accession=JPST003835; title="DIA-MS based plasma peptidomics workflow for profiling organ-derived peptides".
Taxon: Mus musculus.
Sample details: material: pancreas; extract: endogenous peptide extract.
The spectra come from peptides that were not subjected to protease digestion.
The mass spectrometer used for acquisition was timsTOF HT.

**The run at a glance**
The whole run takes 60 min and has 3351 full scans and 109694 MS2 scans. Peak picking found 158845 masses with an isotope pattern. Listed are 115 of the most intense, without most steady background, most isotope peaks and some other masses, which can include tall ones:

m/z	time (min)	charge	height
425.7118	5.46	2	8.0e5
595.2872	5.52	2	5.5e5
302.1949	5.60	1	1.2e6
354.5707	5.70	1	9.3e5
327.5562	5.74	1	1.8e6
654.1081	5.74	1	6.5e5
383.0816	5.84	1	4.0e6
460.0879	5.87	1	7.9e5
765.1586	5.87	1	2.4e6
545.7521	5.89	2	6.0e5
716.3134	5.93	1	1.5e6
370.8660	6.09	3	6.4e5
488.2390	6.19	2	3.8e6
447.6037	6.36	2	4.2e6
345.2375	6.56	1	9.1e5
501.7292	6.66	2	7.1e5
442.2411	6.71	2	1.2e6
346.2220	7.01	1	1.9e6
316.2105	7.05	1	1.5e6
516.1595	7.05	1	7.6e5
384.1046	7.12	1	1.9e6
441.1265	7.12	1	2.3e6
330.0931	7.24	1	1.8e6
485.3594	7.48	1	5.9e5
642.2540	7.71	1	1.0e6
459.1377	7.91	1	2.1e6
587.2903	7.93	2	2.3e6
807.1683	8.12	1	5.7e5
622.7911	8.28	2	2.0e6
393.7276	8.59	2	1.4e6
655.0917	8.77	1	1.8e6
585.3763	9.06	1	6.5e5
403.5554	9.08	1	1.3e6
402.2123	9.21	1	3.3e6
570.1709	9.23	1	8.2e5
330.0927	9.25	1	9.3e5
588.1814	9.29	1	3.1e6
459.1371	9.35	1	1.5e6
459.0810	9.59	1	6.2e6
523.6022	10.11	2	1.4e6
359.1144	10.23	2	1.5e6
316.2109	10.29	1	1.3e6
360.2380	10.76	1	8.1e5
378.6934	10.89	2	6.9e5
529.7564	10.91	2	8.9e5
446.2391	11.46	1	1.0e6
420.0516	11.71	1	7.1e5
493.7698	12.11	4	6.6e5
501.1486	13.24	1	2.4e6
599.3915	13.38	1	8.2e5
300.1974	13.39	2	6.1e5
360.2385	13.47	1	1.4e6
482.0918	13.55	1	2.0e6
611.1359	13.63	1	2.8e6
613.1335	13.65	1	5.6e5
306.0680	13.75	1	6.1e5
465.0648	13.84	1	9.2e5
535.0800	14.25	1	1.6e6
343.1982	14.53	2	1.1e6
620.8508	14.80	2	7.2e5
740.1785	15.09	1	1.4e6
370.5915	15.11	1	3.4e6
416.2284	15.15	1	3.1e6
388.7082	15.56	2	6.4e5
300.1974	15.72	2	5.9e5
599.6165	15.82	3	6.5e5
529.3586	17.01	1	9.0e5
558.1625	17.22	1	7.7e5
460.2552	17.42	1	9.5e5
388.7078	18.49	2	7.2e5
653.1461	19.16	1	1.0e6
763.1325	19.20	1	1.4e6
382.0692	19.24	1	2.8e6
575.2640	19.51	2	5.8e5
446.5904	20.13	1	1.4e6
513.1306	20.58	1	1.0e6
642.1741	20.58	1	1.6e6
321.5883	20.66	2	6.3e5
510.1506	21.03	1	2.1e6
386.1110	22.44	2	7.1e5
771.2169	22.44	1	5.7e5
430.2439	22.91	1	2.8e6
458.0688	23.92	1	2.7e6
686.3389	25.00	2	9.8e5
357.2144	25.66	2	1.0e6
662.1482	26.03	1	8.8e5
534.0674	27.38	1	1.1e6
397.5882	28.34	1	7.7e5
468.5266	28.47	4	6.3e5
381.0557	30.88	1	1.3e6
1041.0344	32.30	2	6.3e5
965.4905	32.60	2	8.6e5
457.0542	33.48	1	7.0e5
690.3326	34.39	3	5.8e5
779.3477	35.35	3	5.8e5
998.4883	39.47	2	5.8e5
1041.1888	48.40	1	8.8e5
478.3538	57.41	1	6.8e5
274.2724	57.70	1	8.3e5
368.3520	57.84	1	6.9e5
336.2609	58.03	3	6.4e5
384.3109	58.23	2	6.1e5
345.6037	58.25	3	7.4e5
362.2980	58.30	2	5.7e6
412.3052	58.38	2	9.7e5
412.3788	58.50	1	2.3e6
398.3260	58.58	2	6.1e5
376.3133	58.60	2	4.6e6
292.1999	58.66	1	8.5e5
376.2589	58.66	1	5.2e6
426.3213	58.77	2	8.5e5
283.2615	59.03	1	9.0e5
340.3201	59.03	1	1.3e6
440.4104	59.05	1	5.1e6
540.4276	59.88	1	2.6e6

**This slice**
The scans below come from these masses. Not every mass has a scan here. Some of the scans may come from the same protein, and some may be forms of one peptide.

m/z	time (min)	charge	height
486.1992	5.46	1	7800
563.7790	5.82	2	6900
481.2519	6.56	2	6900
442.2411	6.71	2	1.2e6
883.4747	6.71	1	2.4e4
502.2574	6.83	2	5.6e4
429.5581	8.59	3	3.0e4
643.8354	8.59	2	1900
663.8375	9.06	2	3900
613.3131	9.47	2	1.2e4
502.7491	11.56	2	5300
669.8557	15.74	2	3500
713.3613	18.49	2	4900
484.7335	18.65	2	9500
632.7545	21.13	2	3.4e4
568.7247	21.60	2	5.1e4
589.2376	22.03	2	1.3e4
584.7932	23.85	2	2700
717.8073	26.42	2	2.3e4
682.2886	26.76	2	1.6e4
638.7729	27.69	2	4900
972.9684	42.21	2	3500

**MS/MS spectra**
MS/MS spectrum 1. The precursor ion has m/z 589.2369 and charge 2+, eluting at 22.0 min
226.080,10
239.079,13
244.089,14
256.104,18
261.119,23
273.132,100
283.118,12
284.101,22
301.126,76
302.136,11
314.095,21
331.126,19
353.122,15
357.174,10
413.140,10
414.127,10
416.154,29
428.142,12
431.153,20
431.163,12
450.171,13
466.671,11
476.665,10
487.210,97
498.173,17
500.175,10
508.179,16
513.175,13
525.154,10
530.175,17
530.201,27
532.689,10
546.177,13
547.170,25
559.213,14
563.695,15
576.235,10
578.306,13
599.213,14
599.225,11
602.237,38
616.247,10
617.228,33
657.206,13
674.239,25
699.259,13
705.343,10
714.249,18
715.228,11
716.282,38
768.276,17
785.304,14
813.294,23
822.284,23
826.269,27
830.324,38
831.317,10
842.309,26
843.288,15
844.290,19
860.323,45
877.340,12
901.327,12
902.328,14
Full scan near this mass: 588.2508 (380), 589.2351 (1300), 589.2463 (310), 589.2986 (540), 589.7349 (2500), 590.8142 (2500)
Ion assignments: 261.119 -> y2 | 576.235 -> y5 | 877.340 -> y7 | 301.126 -> b2 | 487.210 -> b3 | 602.237 -> b4 | 716.282 -> b5 | 830.324 -> b6 | 244.089 -> y2-NH3 | 331.126 -> y3-NH3 | 559.213 -> y5-NH3 | 674.239 -> y6-NH3 | 860.323 -> y7-NH3 | 283.118 -> b2-H2O | 284.101 -> b2-NH3 | 699.259 -> b5-NH3 | 813.294 -> b6-NH3 | 273.132 -> a2 | 416.154 -> int. WDN | 431.153 -> int. DNNS | 530.201 -> int. WDNN
Putative IDs:
  NWWDNNSNQ - near certain
From: Pancreatic alpha-amylase 2a5 (Amy2a5, P00688)

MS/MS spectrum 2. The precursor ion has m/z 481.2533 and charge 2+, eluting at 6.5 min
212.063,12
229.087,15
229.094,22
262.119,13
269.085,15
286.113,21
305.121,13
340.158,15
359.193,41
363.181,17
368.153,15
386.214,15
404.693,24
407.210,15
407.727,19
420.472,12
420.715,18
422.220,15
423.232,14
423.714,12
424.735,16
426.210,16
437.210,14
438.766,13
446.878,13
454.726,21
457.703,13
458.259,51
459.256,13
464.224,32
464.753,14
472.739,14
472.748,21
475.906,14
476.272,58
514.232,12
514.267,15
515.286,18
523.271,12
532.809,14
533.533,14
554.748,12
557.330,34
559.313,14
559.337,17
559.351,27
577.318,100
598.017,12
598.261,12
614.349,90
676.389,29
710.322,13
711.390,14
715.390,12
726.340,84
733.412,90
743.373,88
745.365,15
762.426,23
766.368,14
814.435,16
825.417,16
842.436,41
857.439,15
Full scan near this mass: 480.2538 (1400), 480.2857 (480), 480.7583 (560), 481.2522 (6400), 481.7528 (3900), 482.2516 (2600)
Ion assignments: 476.272 -> y4 | 577.318 -> y5 | 676.389 -> y6 | 733.412 -> y7 | 229.094 -> b2 | 286.113 -> b3 | 743.373 -> b7 | 842.436 -> b8 | 458.259 -> y4-H2O | 559.313 -> y5-H2O | 269.085 -> b3-NH3 | 368.153 -> b4-NH3 | 726.340 -> b7-NH3 | 363.181 -> b7-H2O 2+ | 825.417 -> b8-NH3 | 472.739 -> precursor-NH3 2+ | 359.193 -> int. TKE
Putative IDs:
  NNGVTKEVT - near certain
From: Pancreatic alpha-amylase 2a5 (Amy2a5, P00688)

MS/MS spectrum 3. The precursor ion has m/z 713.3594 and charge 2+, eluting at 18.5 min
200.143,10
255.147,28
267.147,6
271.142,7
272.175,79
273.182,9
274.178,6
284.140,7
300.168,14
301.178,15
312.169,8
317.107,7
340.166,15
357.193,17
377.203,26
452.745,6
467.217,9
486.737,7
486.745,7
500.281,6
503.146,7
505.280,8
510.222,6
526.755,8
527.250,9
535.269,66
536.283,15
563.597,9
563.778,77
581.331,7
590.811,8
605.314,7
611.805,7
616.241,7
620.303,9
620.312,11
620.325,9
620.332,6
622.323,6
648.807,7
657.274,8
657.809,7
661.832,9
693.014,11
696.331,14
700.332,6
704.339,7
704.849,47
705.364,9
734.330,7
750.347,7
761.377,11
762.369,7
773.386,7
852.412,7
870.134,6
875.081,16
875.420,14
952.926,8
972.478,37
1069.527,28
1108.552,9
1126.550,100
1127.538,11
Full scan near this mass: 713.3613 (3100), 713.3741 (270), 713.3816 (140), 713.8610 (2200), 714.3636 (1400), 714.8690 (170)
Ion assignments: 377.203 -> y3 | 761.377 -> y7 | 875.420 -> y8 | 972.478 -> y9 | 486.745 -> y9 2+ | 1069.527 -> y10 | 535.269 -> y10 2+ | 1126.550 -> y11 | 563.778 -> y11 2+ | 620.325 -> y12 2+ | 300.168 -> b2 | 357.193 -> b3 | 526.755 -> y10-NH3 2+ | 1108.552 -> y11-H2O | 611.805 -> y12-NH3 2+ | 762.369 -> b7-NH3 | 272.175 -> a2 | 704.849 -> precursor-NH3 2+ | 271.142 -> int. NGV
Putative IDs:
  WIGPPNNNGVTKE - near certain
From: Pancreatic alpha-amylase 2a5 (Amy2a5, P00688)

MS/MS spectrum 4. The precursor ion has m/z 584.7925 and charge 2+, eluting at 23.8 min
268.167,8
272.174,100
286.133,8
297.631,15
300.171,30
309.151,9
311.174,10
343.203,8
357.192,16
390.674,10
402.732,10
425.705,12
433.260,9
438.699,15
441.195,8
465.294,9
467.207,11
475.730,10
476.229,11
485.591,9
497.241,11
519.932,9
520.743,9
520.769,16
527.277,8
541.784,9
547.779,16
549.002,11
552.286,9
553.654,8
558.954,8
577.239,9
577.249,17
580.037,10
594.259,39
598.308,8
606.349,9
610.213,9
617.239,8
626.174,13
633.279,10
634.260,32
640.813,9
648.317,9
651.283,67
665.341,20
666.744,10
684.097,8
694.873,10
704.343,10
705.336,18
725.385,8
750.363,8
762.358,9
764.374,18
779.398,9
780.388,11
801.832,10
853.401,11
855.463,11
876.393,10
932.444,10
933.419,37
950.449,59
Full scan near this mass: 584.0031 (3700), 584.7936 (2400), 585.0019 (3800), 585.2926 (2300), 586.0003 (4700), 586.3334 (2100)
Ion assignments: 300.171 -> b2 | 357.192 -> b3 | 665.341 -> b6 | 950.449 -> b9 | 648.317 -> b6-NH3 | 762.358 -> b7-NH3 | 876.393 -> b8-NH3 | 932.444 -> b9-H2O | 933.419 -> b9-NH3 | 272.174 -> a2 | 268.167 -> int. IGP | 594.259 -> int. PPNNNG
Putative IDs:
  WIGPPNNNGVT - near certain
From: Pancreatic alpha-amylase 2a5 (Amy2a5, P00688)

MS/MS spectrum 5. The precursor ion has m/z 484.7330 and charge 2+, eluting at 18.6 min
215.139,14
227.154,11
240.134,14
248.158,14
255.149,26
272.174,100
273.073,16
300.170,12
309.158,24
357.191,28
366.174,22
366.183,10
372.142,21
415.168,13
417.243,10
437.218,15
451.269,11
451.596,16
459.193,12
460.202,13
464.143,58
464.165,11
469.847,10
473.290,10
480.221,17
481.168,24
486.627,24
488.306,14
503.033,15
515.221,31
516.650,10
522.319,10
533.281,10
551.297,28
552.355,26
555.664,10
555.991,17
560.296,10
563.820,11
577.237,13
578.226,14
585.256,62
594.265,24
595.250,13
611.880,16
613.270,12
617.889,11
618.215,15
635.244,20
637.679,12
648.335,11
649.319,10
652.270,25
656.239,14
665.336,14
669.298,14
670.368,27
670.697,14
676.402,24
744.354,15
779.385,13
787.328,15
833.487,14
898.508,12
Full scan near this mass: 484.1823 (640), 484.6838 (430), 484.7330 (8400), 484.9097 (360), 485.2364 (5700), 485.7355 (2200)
Against scan 4, this peptide measures about 200.12 Da lighter. Shared peaks include scan 4's b2, b3 and b6.
Ion assignments: 515.221 -> y5 | 669.298 -> y7 | 300.170 -> b2 | 357.191 -> b3 | 551.297 -> b5 | 665.336 -> b6 | 779.385 -> b7 | 595.250 -> y6-NH3 | 652.270 -> y7-NH3 | 272.174 -> a2 | 366.174 -> int. GPPN
Putative IDs:
  WIGPPNNNG - near certain
From: Pancreatic alpha-amylase 2a5 (Amy2a5, P00688)

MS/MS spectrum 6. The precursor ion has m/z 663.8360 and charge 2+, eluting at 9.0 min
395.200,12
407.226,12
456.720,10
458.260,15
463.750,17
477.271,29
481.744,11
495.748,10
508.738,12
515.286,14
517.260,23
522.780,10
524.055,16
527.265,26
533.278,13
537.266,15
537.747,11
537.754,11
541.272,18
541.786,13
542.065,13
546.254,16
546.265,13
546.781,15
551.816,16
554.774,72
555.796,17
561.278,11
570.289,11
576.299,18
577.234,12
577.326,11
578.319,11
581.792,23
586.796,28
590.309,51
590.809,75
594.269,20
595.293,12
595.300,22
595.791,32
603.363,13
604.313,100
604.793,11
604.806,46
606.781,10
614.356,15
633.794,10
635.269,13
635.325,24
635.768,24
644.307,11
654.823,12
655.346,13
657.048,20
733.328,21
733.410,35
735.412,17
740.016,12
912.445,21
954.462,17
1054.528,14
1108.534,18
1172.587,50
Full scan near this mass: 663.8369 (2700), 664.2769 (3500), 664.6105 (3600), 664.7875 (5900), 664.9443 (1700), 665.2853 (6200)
Relative to scan 2, the neutral mass is about 365.17 Da heavier. The peaks in common include scan 2's y5 and y7. Shifted by that mass: scan 2's b2 to 594.269 (b6 here), b7 to 1108.534 (b11 here).
Ion assignments: 577.326 -> y5 | 733.410 -> y7 | 1172.587 -> y11 | 586.796 -> y11 2+ | 635.325 -> y12 2+ | 594.269 -> b6 | 1108.534 -> b11 | 554.774 -> b11 2+ | 604.313 -> b12 2+ | 458.260 -> y4-H2O | 577.234 -> b6-NH3 | 733.328 -> b8-NH3 | 481.744 -> b10-NH3 2+ | 546.254 -> b11-NH3 2+ | 595.300 -> b12-H2O 2+ | 595.791 -> b12-NH3 2+ | 654.823 -> precursor-H2O 2+
Putative IDs:
  GPPNNNGVTKEVT - near certain
From: Pancreatic alpha-amylase 2a5 (Amy2a5, P00688)

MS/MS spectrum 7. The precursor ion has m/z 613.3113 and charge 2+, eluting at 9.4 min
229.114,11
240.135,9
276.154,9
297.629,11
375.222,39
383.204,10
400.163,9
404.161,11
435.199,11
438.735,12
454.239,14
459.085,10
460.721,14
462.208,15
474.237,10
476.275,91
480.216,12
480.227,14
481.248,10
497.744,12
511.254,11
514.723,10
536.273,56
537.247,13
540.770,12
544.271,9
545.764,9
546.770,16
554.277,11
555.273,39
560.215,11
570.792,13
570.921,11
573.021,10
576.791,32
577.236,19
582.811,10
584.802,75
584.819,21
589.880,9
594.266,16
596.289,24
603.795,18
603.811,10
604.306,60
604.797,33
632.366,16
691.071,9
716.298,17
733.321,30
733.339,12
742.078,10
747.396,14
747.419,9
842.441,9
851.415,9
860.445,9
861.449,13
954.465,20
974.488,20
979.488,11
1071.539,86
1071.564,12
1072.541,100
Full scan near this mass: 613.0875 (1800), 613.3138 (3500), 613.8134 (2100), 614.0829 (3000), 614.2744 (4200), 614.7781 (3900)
Relative to scan 6, the neutral mass is about 101.05 Da lighter. Recurring here: that scan's b6. Shifted by that mass, divided by the ion's charge: scan 6's y5 to 476.275 (y4 here), y7 to 632.366 (y6 here), y11 to 1071.539 (y10 here), y11 2+ to 536.273 (y10 2+ here), y12 2+ to 584.802 (y11 2+ here).
Ion assignments: 375.222 -> y3 | 476.275 -> y4 | 632.366 -> y6 | 860.445 -> y8 | 974.488 -> y9 | 1071.539 -> y10 | 536.273 -> y10 2+ | 584.802 -> y11 2+ | 480.216 -> b5 | 594.266 -> b6 | 851.415 -> b9 | 979.488 -> b10 | 229.114 -> y2-H2O | 842.441 -> y8-H2O | 462.208 -> b5-H2O | 577.236 -> b6-NH3 | 733.321 -> b8-NH3 | 481.248 -> b10-H2O 2+ | 545.764 -> b11-H2O 2+ | 604.306 -> precursor-H2O 2+ | 604.797 -> precursor-NH3 2+ | 1072.541 -> y10 iso1
Putative IDs:
  GPPNNNGVTKEV - near certain
From: Pancreatic alpha-amylase 2a5 (Amy2a5, P00688)

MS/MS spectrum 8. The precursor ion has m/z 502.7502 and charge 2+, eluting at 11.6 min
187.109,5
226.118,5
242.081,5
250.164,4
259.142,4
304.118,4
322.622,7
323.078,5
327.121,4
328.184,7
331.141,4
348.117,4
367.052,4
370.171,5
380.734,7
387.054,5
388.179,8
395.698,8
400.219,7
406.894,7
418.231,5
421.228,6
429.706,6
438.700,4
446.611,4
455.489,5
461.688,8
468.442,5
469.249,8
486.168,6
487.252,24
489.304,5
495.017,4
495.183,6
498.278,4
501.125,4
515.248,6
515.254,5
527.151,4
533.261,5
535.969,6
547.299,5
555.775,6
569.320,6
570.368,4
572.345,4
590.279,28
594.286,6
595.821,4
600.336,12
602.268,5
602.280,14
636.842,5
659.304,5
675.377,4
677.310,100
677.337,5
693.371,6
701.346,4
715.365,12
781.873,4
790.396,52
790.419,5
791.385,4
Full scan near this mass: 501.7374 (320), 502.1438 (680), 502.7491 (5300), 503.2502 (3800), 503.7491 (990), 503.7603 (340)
Ion assignments: 418.231 -> y4 | 533.261 -> y5 | 590.279 -> y6 | 677.310 -> y7 | 790.396 -> y8 | 395.698 -> y8 2+ | 328.184 -> b3 | 715.365 -> b7 | 400.219 -> y4-H2O | 515.248 -> y5-H2O | 659.304 -> y7-H2O | 187.109 -> a2
Putative IDs:
  DVISGDKVDG - near certain
From: Pancreatic alpha-amylase 2a5 (Amy2a5, P00688) (or a close relative)

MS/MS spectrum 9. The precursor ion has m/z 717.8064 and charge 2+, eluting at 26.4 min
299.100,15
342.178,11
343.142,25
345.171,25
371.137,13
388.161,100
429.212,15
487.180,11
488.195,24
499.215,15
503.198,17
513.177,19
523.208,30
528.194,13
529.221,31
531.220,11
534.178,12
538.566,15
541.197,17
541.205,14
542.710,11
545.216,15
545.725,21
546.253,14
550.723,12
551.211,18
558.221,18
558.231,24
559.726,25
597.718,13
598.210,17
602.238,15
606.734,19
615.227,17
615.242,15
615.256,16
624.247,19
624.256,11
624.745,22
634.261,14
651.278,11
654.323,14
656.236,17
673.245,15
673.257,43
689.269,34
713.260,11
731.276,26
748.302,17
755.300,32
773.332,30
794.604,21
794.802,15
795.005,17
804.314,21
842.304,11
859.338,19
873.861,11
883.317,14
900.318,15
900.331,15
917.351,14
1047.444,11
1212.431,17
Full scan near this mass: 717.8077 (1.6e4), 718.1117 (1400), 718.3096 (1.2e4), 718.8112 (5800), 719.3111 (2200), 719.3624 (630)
Ion assignments: 1047.444 -> y9 | 388.161 -> b3 | 689.269 -> b5 | 917.351 -> b7 | 371.137 -> b3-NH3 | 900.331 -> b7-NH3
Putative IDs:
  SNWWDNNSNQVA - very likely
From: Pancreatic alpha-amylase 2a5 (Amy2a5, P00688)

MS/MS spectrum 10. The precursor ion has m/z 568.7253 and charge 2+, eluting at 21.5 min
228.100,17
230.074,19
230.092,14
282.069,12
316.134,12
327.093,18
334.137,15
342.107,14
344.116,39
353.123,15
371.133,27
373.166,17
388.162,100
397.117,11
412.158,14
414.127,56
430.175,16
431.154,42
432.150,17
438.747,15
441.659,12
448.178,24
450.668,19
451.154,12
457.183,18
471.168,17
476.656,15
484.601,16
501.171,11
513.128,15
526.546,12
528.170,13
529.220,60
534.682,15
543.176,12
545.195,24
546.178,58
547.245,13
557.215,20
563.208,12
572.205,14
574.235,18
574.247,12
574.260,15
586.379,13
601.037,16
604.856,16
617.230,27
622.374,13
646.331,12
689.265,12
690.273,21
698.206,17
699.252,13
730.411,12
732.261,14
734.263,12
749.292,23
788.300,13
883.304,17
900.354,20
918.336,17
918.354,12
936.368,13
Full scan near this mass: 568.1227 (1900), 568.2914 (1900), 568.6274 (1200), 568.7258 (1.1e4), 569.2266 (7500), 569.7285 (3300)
Against scan 9, the neutral mass is about 298.16 Da lighter. The peaks in common include that scan's b3 and b5. Moved by the same mass: that scan's y9 to 749.292 (y6 here).
Ion assignments: 334.137 -> y3 | 448.178 -> y4 | 563.208 -> y5 | 749.292 -> y6 | 388.162 -> b3 | 574.247 -> b4 | 689.265 -> b5 | 430.175 -> y4-H2O | 431.154 -> y4-NH3 | 545.195 -> y5-H2O | 546.178 -> y5-NH3 | 732.261 -> y6-NH3 | 918.336 -> y7-NH3 | 371.133 -> b3-NH3 | 557.215 -> b4-NH3
Putative IDs:
  SNWWDNNSN - near certain
From: Pancreatic alpha-amylase 2a5 (Amy2a5, P00688)

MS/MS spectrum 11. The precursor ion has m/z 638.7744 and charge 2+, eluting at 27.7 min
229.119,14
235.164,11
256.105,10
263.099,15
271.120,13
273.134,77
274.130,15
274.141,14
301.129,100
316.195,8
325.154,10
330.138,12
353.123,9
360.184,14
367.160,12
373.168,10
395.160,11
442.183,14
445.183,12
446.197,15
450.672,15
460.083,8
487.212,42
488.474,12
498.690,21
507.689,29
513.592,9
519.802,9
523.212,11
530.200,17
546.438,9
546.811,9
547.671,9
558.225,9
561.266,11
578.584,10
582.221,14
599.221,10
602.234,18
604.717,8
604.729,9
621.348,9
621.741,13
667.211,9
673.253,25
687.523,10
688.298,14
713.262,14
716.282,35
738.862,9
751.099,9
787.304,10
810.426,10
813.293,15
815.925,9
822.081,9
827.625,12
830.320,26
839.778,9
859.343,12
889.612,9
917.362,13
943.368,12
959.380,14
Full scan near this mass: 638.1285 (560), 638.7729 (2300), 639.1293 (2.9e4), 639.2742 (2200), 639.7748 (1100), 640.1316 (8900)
Compared with scan 1, this peptide measures about 99.08 Da heavier. The peaks in common include that scan's b2, b3, b4, b5 and b6. Shifted by that mass: scan 1's y2 to 360.184 (y3 here).
Ion assignments: 360.184 -> y3 | 561.266 -> y5 | 301.129 -> b2 | 487.212 -> b3 | 602.234 -> b4 | 716.282 -> b5 | 830.320 -> b6 | 917.362 -> b7 | 229.119 -> y2-NH3 | 959.380 -> y8-NH3 | 813.293 -> b6-NH3 | 273.134 -> a2 | 530.200 -> int. WDNN
Putative IDs:
  NWWDNNSNQV - near certain
From: Pancreatic alpha-amylase 2a5 (Amy2a5, P00688)

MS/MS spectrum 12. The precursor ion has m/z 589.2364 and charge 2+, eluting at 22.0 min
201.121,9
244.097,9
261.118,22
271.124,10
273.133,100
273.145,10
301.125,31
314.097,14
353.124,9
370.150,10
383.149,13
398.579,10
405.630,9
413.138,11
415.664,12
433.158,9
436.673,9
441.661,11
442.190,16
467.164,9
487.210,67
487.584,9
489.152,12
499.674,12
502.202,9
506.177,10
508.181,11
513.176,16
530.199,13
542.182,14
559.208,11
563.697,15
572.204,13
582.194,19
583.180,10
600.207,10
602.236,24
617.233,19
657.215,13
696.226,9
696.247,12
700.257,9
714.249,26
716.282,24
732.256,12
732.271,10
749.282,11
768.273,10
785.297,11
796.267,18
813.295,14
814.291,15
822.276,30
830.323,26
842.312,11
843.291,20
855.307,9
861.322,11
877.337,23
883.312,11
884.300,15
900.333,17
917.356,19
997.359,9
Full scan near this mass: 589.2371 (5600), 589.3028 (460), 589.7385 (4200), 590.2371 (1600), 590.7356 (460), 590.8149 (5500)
Same precursor as scan 1 and at about the same time. Shared peaks include that scan's b2, b3, b4, b5, b6, y2 and y7.
Ion assignments: 261.118 -> y2 | 877.337 -> y7 | 301.125 -> b2 | 487.210 -> b3 | 602.236 -> b4 | 716.282 -> b5 | 830.323 -> b6 | 917.356 -> b7 | 244.097 -> y2-NH3 | 559.208 -> y5-NH3 | 813.295 -> b6-NH3 | 900.333 -> b7-NH3 | 273.133 -> a2 | 530.199 -> int. WDNN
Putative IDs:
  NWWDNNSNQ - near certain
From: Pancreatic alpha-amylase 2a5 (Amy2a5, P00688)

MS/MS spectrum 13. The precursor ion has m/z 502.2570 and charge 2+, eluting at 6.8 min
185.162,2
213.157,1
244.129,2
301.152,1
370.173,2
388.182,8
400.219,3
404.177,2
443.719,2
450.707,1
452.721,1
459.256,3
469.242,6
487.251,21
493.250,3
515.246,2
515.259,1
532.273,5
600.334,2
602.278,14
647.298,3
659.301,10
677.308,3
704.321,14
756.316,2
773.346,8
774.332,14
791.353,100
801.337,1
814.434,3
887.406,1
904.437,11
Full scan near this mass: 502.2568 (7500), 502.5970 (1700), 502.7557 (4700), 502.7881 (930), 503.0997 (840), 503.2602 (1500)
Ion assignments: 404.177 -> y4 | 532.273 -> y5 | 647.298 -> y6 | 704.321 -> y7 | 791.353 -> y8 | 904.437 -> y9 | 452.721 -> y9 2+ | 213.157 -> b2 | 600.334 -> b6 | 814.434 -> b8 | 515.246 -> y5-NH3 | 773.346 -> y8-H2O | 774.332 -> y8-NH3 | 887.406 -> y9-NH3 | 443.719 -> y9-H2O 2+ | 185.162 -> a2 | 493.250 -> precursor-H2O 2+ | 244.129 -> int. DK | 301.152 -> int. GDK | 388.182 -> int. SGDK | 400.219 -> int. GDKV
Putative IDs:
  VISGDKVDGN - near certain
From: Pancreatic alpha-amylase 2a5 (Amy2a5, P00688) (or a close relative)

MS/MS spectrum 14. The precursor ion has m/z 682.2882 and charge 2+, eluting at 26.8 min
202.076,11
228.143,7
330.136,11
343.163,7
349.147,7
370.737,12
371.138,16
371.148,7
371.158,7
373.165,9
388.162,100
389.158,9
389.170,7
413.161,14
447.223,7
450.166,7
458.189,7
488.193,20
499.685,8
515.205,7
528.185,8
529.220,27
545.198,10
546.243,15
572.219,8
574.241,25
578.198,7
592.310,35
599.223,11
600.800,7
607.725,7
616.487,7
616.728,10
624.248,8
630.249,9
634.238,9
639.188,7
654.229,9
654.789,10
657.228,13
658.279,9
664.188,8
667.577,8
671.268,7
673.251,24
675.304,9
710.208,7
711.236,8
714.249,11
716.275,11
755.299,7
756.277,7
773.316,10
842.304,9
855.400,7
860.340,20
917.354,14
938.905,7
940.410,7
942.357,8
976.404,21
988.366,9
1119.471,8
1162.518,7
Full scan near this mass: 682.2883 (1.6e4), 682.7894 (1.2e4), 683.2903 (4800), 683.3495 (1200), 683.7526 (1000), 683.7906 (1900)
Relative to scan 9, this peptide measures about 71.04 Da lighter. Shared peaks include that scan's b3 and b7. Shifted by that mass: that scan's y9 to 976.404 (y8 here).
Ion assignments: 447.223 -> y4 | 675.304 -> y6 | 976.404 -> y8 | 388.162 -> b3 | 574.241 -> b4 | 917.354 -> b7 | 343.163 -> y3-NH3 | 658.279 -> y6-NH3 | 773.316 -> y7-NH3 | 371.138 -> b3-NH3 | 546.243 -> a4 | 488.193 -> int. WWD
Putative IDs:
  SNWWDNNSNQV - very likely
From: Pancreatic alpha-amylase 2a5 (Amy2a5, P00688)

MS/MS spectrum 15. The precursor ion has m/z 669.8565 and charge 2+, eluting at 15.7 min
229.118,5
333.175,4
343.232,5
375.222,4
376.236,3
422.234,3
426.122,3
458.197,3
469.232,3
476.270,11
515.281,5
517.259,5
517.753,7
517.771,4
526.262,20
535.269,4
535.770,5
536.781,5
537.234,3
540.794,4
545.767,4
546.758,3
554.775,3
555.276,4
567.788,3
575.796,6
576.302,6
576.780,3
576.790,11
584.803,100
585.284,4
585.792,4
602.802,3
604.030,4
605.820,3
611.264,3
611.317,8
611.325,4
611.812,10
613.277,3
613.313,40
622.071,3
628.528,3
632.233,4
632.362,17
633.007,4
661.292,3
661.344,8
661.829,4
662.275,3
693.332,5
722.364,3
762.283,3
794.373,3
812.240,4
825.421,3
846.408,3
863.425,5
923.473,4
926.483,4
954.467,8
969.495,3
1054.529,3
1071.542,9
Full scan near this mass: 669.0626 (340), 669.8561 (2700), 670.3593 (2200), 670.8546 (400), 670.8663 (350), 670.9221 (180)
Relative to scan 7, the neutral mass is about 113.09 Da heavier. The peaks in common include scan 7's y3, y4, y6, y10 and y11 2+.
Ion assignments: 375.222 -> y3 | 476.270 -> y4 | 632.362 -> y6 | 1071.542 -> y10 | 584.803 -> y11 2+ | 613.313 -> y12 2+ | 863.425 -> b9 | 611.317 -> b12 2+ | 229.118 -> y2-H2O | 1054.529 -> y10-NH3 | 575.796 -> y11-H2O 2+ | 846.408 -> b9-NH3 | 602.802 -> b12-NH3 2+ | 661.344 -> precursor-NH3 2+ | 576.302 -> y11-H2O 2+ iso1
Putative IDs:
  IGPPNNNGVTKEV - near certain
From: Pancreatic alpha-amylase 2a5 (Amy2a5, P00688)

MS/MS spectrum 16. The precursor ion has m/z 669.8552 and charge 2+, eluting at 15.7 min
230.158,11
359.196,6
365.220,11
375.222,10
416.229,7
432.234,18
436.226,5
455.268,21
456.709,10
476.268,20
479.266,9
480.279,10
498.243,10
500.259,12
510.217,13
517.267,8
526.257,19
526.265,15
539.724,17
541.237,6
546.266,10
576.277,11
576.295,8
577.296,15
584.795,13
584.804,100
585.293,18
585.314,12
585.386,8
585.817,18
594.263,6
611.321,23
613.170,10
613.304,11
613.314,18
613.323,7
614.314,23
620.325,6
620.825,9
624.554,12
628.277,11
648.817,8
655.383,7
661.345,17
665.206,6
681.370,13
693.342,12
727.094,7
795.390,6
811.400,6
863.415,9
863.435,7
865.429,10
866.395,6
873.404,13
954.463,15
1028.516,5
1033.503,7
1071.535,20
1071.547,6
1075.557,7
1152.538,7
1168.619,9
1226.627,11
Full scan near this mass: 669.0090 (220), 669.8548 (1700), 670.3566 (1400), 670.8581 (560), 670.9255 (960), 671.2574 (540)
The same precursor as scan 15 and at about the same time. Shared peaks include that scan's b9, b12 2+, y3, y4, y10, y11 2+ and y12 2+.
Ion assignments: 375.222 -> y3 | 476.268 -> y4 | 1071.547 -> y10 | 1168.619 -> y11 | 584.804 -> y11 2+ | 613.314 -> y12 2+ | 365.220 -> b4 | 479.266 -> b5 | 863.435 -> b9 | 611.321 -> b12 2+ | 576.295 -> y11-NH3 2+ | 576.277 -> b6-NH3 | 1075.557 -> b11-NH3 | 661.345 -> precursor-NH3 2+ | 359.196 -> int. TKE | 594.263 -> int. PPNNNG
Putative IDs:
  IGPPNNNGVTKEV - near certain
From: Pancreatic alpha-amylase 2a5 (Amy2a5, P00688)

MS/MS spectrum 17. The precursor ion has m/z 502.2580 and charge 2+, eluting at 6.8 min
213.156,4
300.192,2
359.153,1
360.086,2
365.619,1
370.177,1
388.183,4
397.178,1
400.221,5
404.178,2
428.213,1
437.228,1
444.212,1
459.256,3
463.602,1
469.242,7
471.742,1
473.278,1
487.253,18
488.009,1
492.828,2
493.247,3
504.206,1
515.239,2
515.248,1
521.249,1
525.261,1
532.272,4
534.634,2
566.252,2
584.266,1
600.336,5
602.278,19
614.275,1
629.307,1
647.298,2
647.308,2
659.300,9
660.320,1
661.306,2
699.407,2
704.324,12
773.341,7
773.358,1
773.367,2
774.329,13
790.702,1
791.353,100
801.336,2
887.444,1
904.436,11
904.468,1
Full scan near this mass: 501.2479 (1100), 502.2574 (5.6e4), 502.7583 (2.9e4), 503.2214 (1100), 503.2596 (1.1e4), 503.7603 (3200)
The same precursor as scan 13 and at about the same time. Shared peaks include that scan's b2, b6, y4, y5, y6, y7, y8 and y9.
Ion assignments: 404.178 -> y4 | 532.272 -> y5 | 647.298 -> y6 | 704.324 -> y7 | 791.353 -> y8 | 904.436 -> y9 | 213.156 -> b2 | 300.192 -> b3 | 600.336 -> b6 | 699.407 -> b7 | 515.248 -> y5-NH3 | 773.341 -> y8-H2O | 774.329 -> y8-NH3 | 444.212 -> y9-NH3 2+ | 493.247 -> precursor-H2O 2+ | 388.183 -> int. SGDK | 400.221 -> int. GDKV
Putative IDs:
  VISGDKVDGN - near certain
From: Pancreatic alpha-amylase 2a5 (Amy2a5, P00688) (or a close relative)

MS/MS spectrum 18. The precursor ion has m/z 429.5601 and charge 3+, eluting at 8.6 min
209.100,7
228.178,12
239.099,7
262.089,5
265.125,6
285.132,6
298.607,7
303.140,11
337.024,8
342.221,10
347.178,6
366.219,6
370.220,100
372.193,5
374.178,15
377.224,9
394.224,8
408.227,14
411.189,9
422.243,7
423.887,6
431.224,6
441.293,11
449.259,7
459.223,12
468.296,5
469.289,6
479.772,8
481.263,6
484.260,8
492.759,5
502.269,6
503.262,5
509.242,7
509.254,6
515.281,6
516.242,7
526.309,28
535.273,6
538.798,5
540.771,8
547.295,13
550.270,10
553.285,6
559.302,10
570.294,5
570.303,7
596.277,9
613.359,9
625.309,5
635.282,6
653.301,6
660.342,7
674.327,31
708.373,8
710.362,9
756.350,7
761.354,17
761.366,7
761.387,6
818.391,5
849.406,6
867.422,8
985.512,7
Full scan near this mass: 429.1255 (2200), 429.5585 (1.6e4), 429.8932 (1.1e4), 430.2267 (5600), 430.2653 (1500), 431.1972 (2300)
Ion assignments: 303.140 -> y2 | 374.178 -> y3 | 502.269 -> y4 | 559.302 -> y5 | 674.327 -> y6 | 761.354 -> y7 | 818.391 -> y8 | 459.223 -> y9 2+ | 516.242 -> y10 2+ | 370.220 -> b3 | 469.289 -> b4 | 526.309 -> b5 | 492.759 -> b10 2+ | 285.132 -> y2-H2O | 710.362 -> b7-H2O | 484.260 -> b10-NH3 2+ | 228.178 -> a2 | 342.221 -> a3 | 441.293 -> a4 | 423.887 -> precursor-NH3 3+
Putative IDs:
  RVNVGSDGKAHF - near certain
From: Pancreatic alpha-amylase 2a5 (Amy2a5, P00688)

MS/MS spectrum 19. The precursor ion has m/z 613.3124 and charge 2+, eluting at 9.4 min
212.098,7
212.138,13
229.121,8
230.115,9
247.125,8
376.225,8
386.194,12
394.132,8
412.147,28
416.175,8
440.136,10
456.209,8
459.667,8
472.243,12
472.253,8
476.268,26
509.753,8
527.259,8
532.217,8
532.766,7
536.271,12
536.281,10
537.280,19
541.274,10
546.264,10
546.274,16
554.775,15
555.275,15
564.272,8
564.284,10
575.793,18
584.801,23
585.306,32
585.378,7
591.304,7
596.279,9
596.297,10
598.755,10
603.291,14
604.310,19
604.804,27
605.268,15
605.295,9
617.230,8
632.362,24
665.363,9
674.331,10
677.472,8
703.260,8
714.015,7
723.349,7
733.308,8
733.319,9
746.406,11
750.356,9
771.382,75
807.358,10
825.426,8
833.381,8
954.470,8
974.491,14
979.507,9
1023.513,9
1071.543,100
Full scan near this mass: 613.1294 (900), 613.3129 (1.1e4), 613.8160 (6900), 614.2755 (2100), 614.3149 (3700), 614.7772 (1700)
The same precursor as scan 7 and at about the same time. The peaks in common include scan 7's b10, y4, y6, y9, y10, y10 2+ and y11 2+.
Ion assignments: 247.125 -> y2 | 476.268 -> y4 | 632.362 -> y6 | 746.406 -> y7 | 974.491 -> y9 | 1071.543 -> y10 | 536.271 -> y10 2+ | 584.801 -> y11 2+ | 750.356 -> b8 | 979.507 -> b10 | 554.775 -> b11 2+ | 229.121 -> y2-H2O | 527.259 -> y10-H2O 2+ | 575.793 -> y11-H2O 2+ | 733.319 -> b8-NH3 | 833.381 -> b9-H2O | 546.264 -> b11-NH3 2+ | 604.310 -> precursor-H2O 2+ | 604.804 -> precursor-NH3 2+ | 596.279 -> int. PNNNGV | 555.275 -> b11 2+ iso1 | 585.306 -> y11 2+ iso1
Putative IDs:
  GPPNNNGVTKEV - near certain
From: Pancreatic alpha-amylase 2a5 (Amy2a5, P00688)

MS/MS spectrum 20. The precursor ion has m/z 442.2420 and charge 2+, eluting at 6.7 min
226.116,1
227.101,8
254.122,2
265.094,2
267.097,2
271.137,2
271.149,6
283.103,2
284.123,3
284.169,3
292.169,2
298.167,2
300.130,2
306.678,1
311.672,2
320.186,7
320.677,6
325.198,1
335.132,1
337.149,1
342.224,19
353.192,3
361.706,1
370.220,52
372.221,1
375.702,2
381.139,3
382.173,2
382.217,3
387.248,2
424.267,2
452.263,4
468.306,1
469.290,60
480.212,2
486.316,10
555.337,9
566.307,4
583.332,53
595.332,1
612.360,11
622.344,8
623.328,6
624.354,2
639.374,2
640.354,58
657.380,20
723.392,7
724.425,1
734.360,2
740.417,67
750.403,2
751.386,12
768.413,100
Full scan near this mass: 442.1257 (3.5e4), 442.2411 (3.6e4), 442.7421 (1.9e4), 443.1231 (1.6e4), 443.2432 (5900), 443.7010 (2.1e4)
Ion assignments: 271.149 -> b2 | 370.220 -> b3 | 469.290 -> b4 | 583.332 -> b5 | 292.169 -> b5 2+ | 640.354 -> b6 | 320.677 -> b6 2+ | 768.413 -> b7 | 227.101 -> y2-NH3 | 284.123 -> y3-NH3 | 254.122 -> b2-NH3 | 353.192 -> b3-NH3 | 452.263 -> b4-NH3 | 566.307 -> b5-NH3 | 622.344 -> b6-H2O | 623.328 -> b6-NH3 | 311.672 -> b6-H2O 2+ | 750.403 -> b7-H2O | 751.386 -> b7-NH3 | 375.702 -> b7-H2O 2+ | 342.224 -> a3 | 555.337 -> a5 | 612.360 -> a6 | 740.417 -> a7 | 300.130 -> int. NGQ
Putative IDs:
  RNVVNGQP - near certain
From: Pancreatic alpha-amylase 2a5 (Amy2a5, P00688) (or a close relative)

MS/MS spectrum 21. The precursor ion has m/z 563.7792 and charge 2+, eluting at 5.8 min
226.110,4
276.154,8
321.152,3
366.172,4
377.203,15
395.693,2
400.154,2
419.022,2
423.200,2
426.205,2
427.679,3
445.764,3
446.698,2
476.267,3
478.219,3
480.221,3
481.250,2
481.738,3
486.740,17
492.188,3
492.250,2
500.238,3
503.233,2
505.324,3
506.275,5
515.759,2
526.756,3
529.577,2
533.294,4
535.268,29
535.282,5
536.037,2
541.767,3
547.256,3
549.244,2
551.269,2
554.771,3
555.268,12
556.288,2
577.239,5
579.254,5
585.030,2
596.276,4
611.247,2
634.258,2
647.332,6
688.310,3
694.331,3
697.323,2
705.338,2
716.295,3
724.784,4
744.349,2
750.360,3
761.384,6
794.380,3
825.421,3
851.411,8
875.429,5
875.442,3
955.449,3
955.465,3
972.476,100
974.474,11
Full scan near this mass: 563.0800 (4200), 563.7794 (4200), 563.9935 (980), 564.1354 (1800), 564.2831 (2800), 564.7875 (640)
Compared with scan 7, this peptide measures about 99.06 Da lighter. Recurring here: scan 7's b5 and b9. Shifted by that mass: that scan's y3 to 276.154 (y2 here), y4 to 377.203 (y3 here), y6 to 533.294 (y5 here), y8 to 761.384 (y7 here), y9 to 875.429 (y8 here).
Ion assignments: 276.154 -> y2 | 377.203 -> y3 | 476.267 -> y4 | 533.294 -> y5 | 647.332 -> y6 | 761.384 -> y7 | 875.429 -> y8 | 972.476 -> y9 | 486.740 -> y9 2+ | 535.268 -> y10 2+ | 366.172 -> b4 | 480.221 -> b5 | 750.360 -> b8 | 851.411 -> b9 | 744.349 -> y7-NH3 | 955.449 -> y9-NH3 | 478.219 -> y9-NH3 2+ | 526.756 -> y10-NH3 2+ | 577.239 -> b6-NH3 | 634.258 -> b7-NH3 | 481.250 -> b10-H2O 2+ | 481.738 -> b10-NH3 2+ | 554.771 -> precursor-H2O 2+ | 555.268 -> precursor-NH3 2+ | 423.200 -> int. PPNN | 596.276 -> int. PNNNGV
Putative IDs:
  GPPNNNGVTKE - near certain
From: Pancreatic alpha-amylase 2a5 (Amy2a5, P00688)

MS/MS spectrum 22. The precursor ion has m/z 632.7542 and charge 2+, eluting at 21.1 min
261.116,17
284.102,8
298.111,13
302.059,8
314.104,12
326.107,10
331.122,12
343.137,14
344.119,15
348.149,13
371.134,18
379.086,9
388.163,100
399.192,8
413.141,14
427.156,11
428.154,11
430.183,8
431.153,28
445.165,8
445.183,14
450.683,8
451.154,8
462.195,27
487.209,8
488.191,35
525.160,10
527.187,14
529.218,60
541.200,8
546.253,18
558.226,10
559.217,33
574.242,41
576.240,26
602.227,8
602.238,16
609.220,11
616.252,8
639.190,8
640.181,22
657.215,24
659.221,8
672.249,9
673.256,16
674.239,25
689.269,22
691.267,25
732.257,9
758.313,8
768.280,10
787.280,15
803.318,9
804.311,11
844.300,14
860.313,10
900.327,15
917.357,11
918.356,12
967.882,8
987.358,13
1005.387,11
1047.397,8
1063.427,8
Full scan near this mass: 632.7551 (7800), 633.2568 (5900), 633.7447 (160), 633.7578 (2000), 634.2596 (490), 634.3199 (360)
Relative to scan 1, the neutral mass is about 87.03 Da heavier. Shared peaks include that scan's y5. Moved by the same mass: scan 1's b2 to 388.163 (b3 here), b3 to 574.242 (b4 here), b4 to 689.269 (b5 here), b5 to 803.318 (b6 here), b6 to 917.357 (b7 here).
Ion assignments: 348.149 -> y3 | 462.195 -> y4 | 576.240 -> y5 | 691.267 -> y6 | 1063.427 -> y8 | 388.163 -> b3 | 574.242 -> b4 | 689.269 -> b5 | 803.318 -> b6 | 917.357 -> b7 | 331.122 -> y3-NH3 | 445.165 -> y4-NH3 | 558.226 -> y5-H2O | 559.217 -> y5-NH3 | 673.256 -> y6-H2O | 674.239 -> y6-NH3 | 860.313 -> y7-NH3 | 371.134 -> b3-NH3 | 672.249 -> b5-NH3 | 900.327 -> b7-NH3 | 987.358 -> b8-NH3 | 344.119 -> int. DNN | 431.153 -> int. DNNS | 487.209 -> int. NWW | 488.191 -> int. WWD | 602.238 -> int. NWWD | 918.356 -> b7 iso1
Putative IDs:
  SNWWDNNSNQ - near certain
From: Pancreatic alpha-amylase 2a5 (Amy2a5, P00688)

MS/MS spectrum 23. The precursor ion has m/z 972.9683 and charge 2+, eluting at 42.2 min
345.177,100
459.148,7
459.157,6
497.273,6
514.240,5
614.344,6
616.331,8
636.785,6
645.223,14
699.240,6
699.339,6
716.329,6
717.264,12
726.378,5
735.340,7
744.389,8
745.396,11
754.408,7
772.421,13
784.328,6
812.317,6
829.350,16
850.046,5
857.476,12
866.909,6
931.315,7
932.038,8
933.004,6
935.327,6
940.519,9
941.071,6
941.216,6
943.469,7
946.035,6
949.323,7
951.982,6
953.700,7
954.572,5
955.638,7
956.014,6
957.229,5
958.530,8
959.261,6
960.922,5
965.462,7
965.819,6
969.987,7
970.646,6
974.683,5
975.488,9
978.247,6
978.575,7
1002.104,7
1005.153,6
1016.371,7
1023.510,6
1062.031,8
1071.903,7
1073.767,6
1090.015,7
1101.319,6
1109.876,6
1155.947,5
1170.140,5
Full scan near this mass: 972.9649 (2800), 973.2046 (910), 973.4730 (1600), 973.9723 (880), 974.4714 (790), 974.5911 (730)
Ion assignments: 345.177 -> y4 | 616.331 -> y7 | 744.389 -> y8 | 857.476 -> y9 | 958.530 -> y10 | 459.148 -> b4 | 645.223 -> b5 | 829.350 -> b7 | 497.273 -> y6-H2O | 726.378 -> y8-H2O | 940.519 -> y10-H2O | 699.240 -> b6-NH3 | 812.317 -> b7-NH3
Putative IDs:
  NNDDWALSATLQTGLPAGT - very likely
From: Pancreatic alpha-amylase 2a5 (Amy2a5, P00688)

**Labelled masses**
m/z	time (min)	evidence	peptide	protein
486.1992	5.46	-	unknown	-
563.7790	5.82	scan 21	GPPNNNGVTKE	Amy2a5
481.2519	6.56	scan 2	NNGVTKEVT	Amy2a5
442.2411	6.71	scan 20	RNVVNGQP	Amy2a5 (or a close relative)
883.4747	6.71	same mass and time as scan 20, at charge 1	RNVVNGQP	Amy2a5 (or a close relative)
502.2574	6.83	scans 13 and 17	VISGDKVDGN	Amy2a5 (or a close relative)
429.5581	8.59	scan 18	RVNVGSDGKAHF	Amy2a5
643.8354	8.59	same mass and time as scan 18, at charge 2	RVNVGSDGKAHF	Amy2a5
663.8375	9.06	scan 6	GPPNNNGVTKEVT	Amy2a5
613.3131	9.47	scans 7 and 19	GPPNNNGVTKEV	Amy2a5
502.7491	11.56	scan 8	DVISGDKVDG	Amy2a5 (or a close relative)
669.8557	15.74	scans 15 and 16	IGPPNNNGVTKEV	Amy2a5
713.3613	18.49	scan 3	WIGPPNNNGVTKE	Amy2a5
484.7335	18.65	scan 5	WIGPPNNNG	Amy2a5
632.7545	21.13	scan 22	SNWWDNNSNQ	Amy2a5
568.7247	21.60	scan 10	SNWWDNNSN	Amy2a5
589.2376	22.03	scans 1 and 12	NWWDNNSNQ	Amy2a5
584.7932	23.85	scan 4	WIGPPNNNGVT	Amy2a5
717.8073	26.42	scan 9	SNWWDNNSNQVA	Amy2a5
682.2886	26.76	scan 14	SNWWDNNSNQV	Amy2a5
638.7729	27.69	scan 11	NWWDNNSNQV	Amy2a5
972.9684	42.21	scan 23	NNDDWALSATLQTGLPAGT	Amy2a5

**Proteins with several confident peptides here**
- Scans 1, 2, 3, 4, 5, 6, 7, 8, 9, 10, 11, 12, 13, 14, 15, 16, 17, 18, 19, 20, 21, 22 and 23: 19 peptides of Pancreatic alpha-amylase 2a5 (Amy2a5, P00688). These scans cover residues 369-383, 410-417, 419-430, 442-460, 463-473 and 478-489 of its 508 residues. 3 of the peptides could also come from a close relative.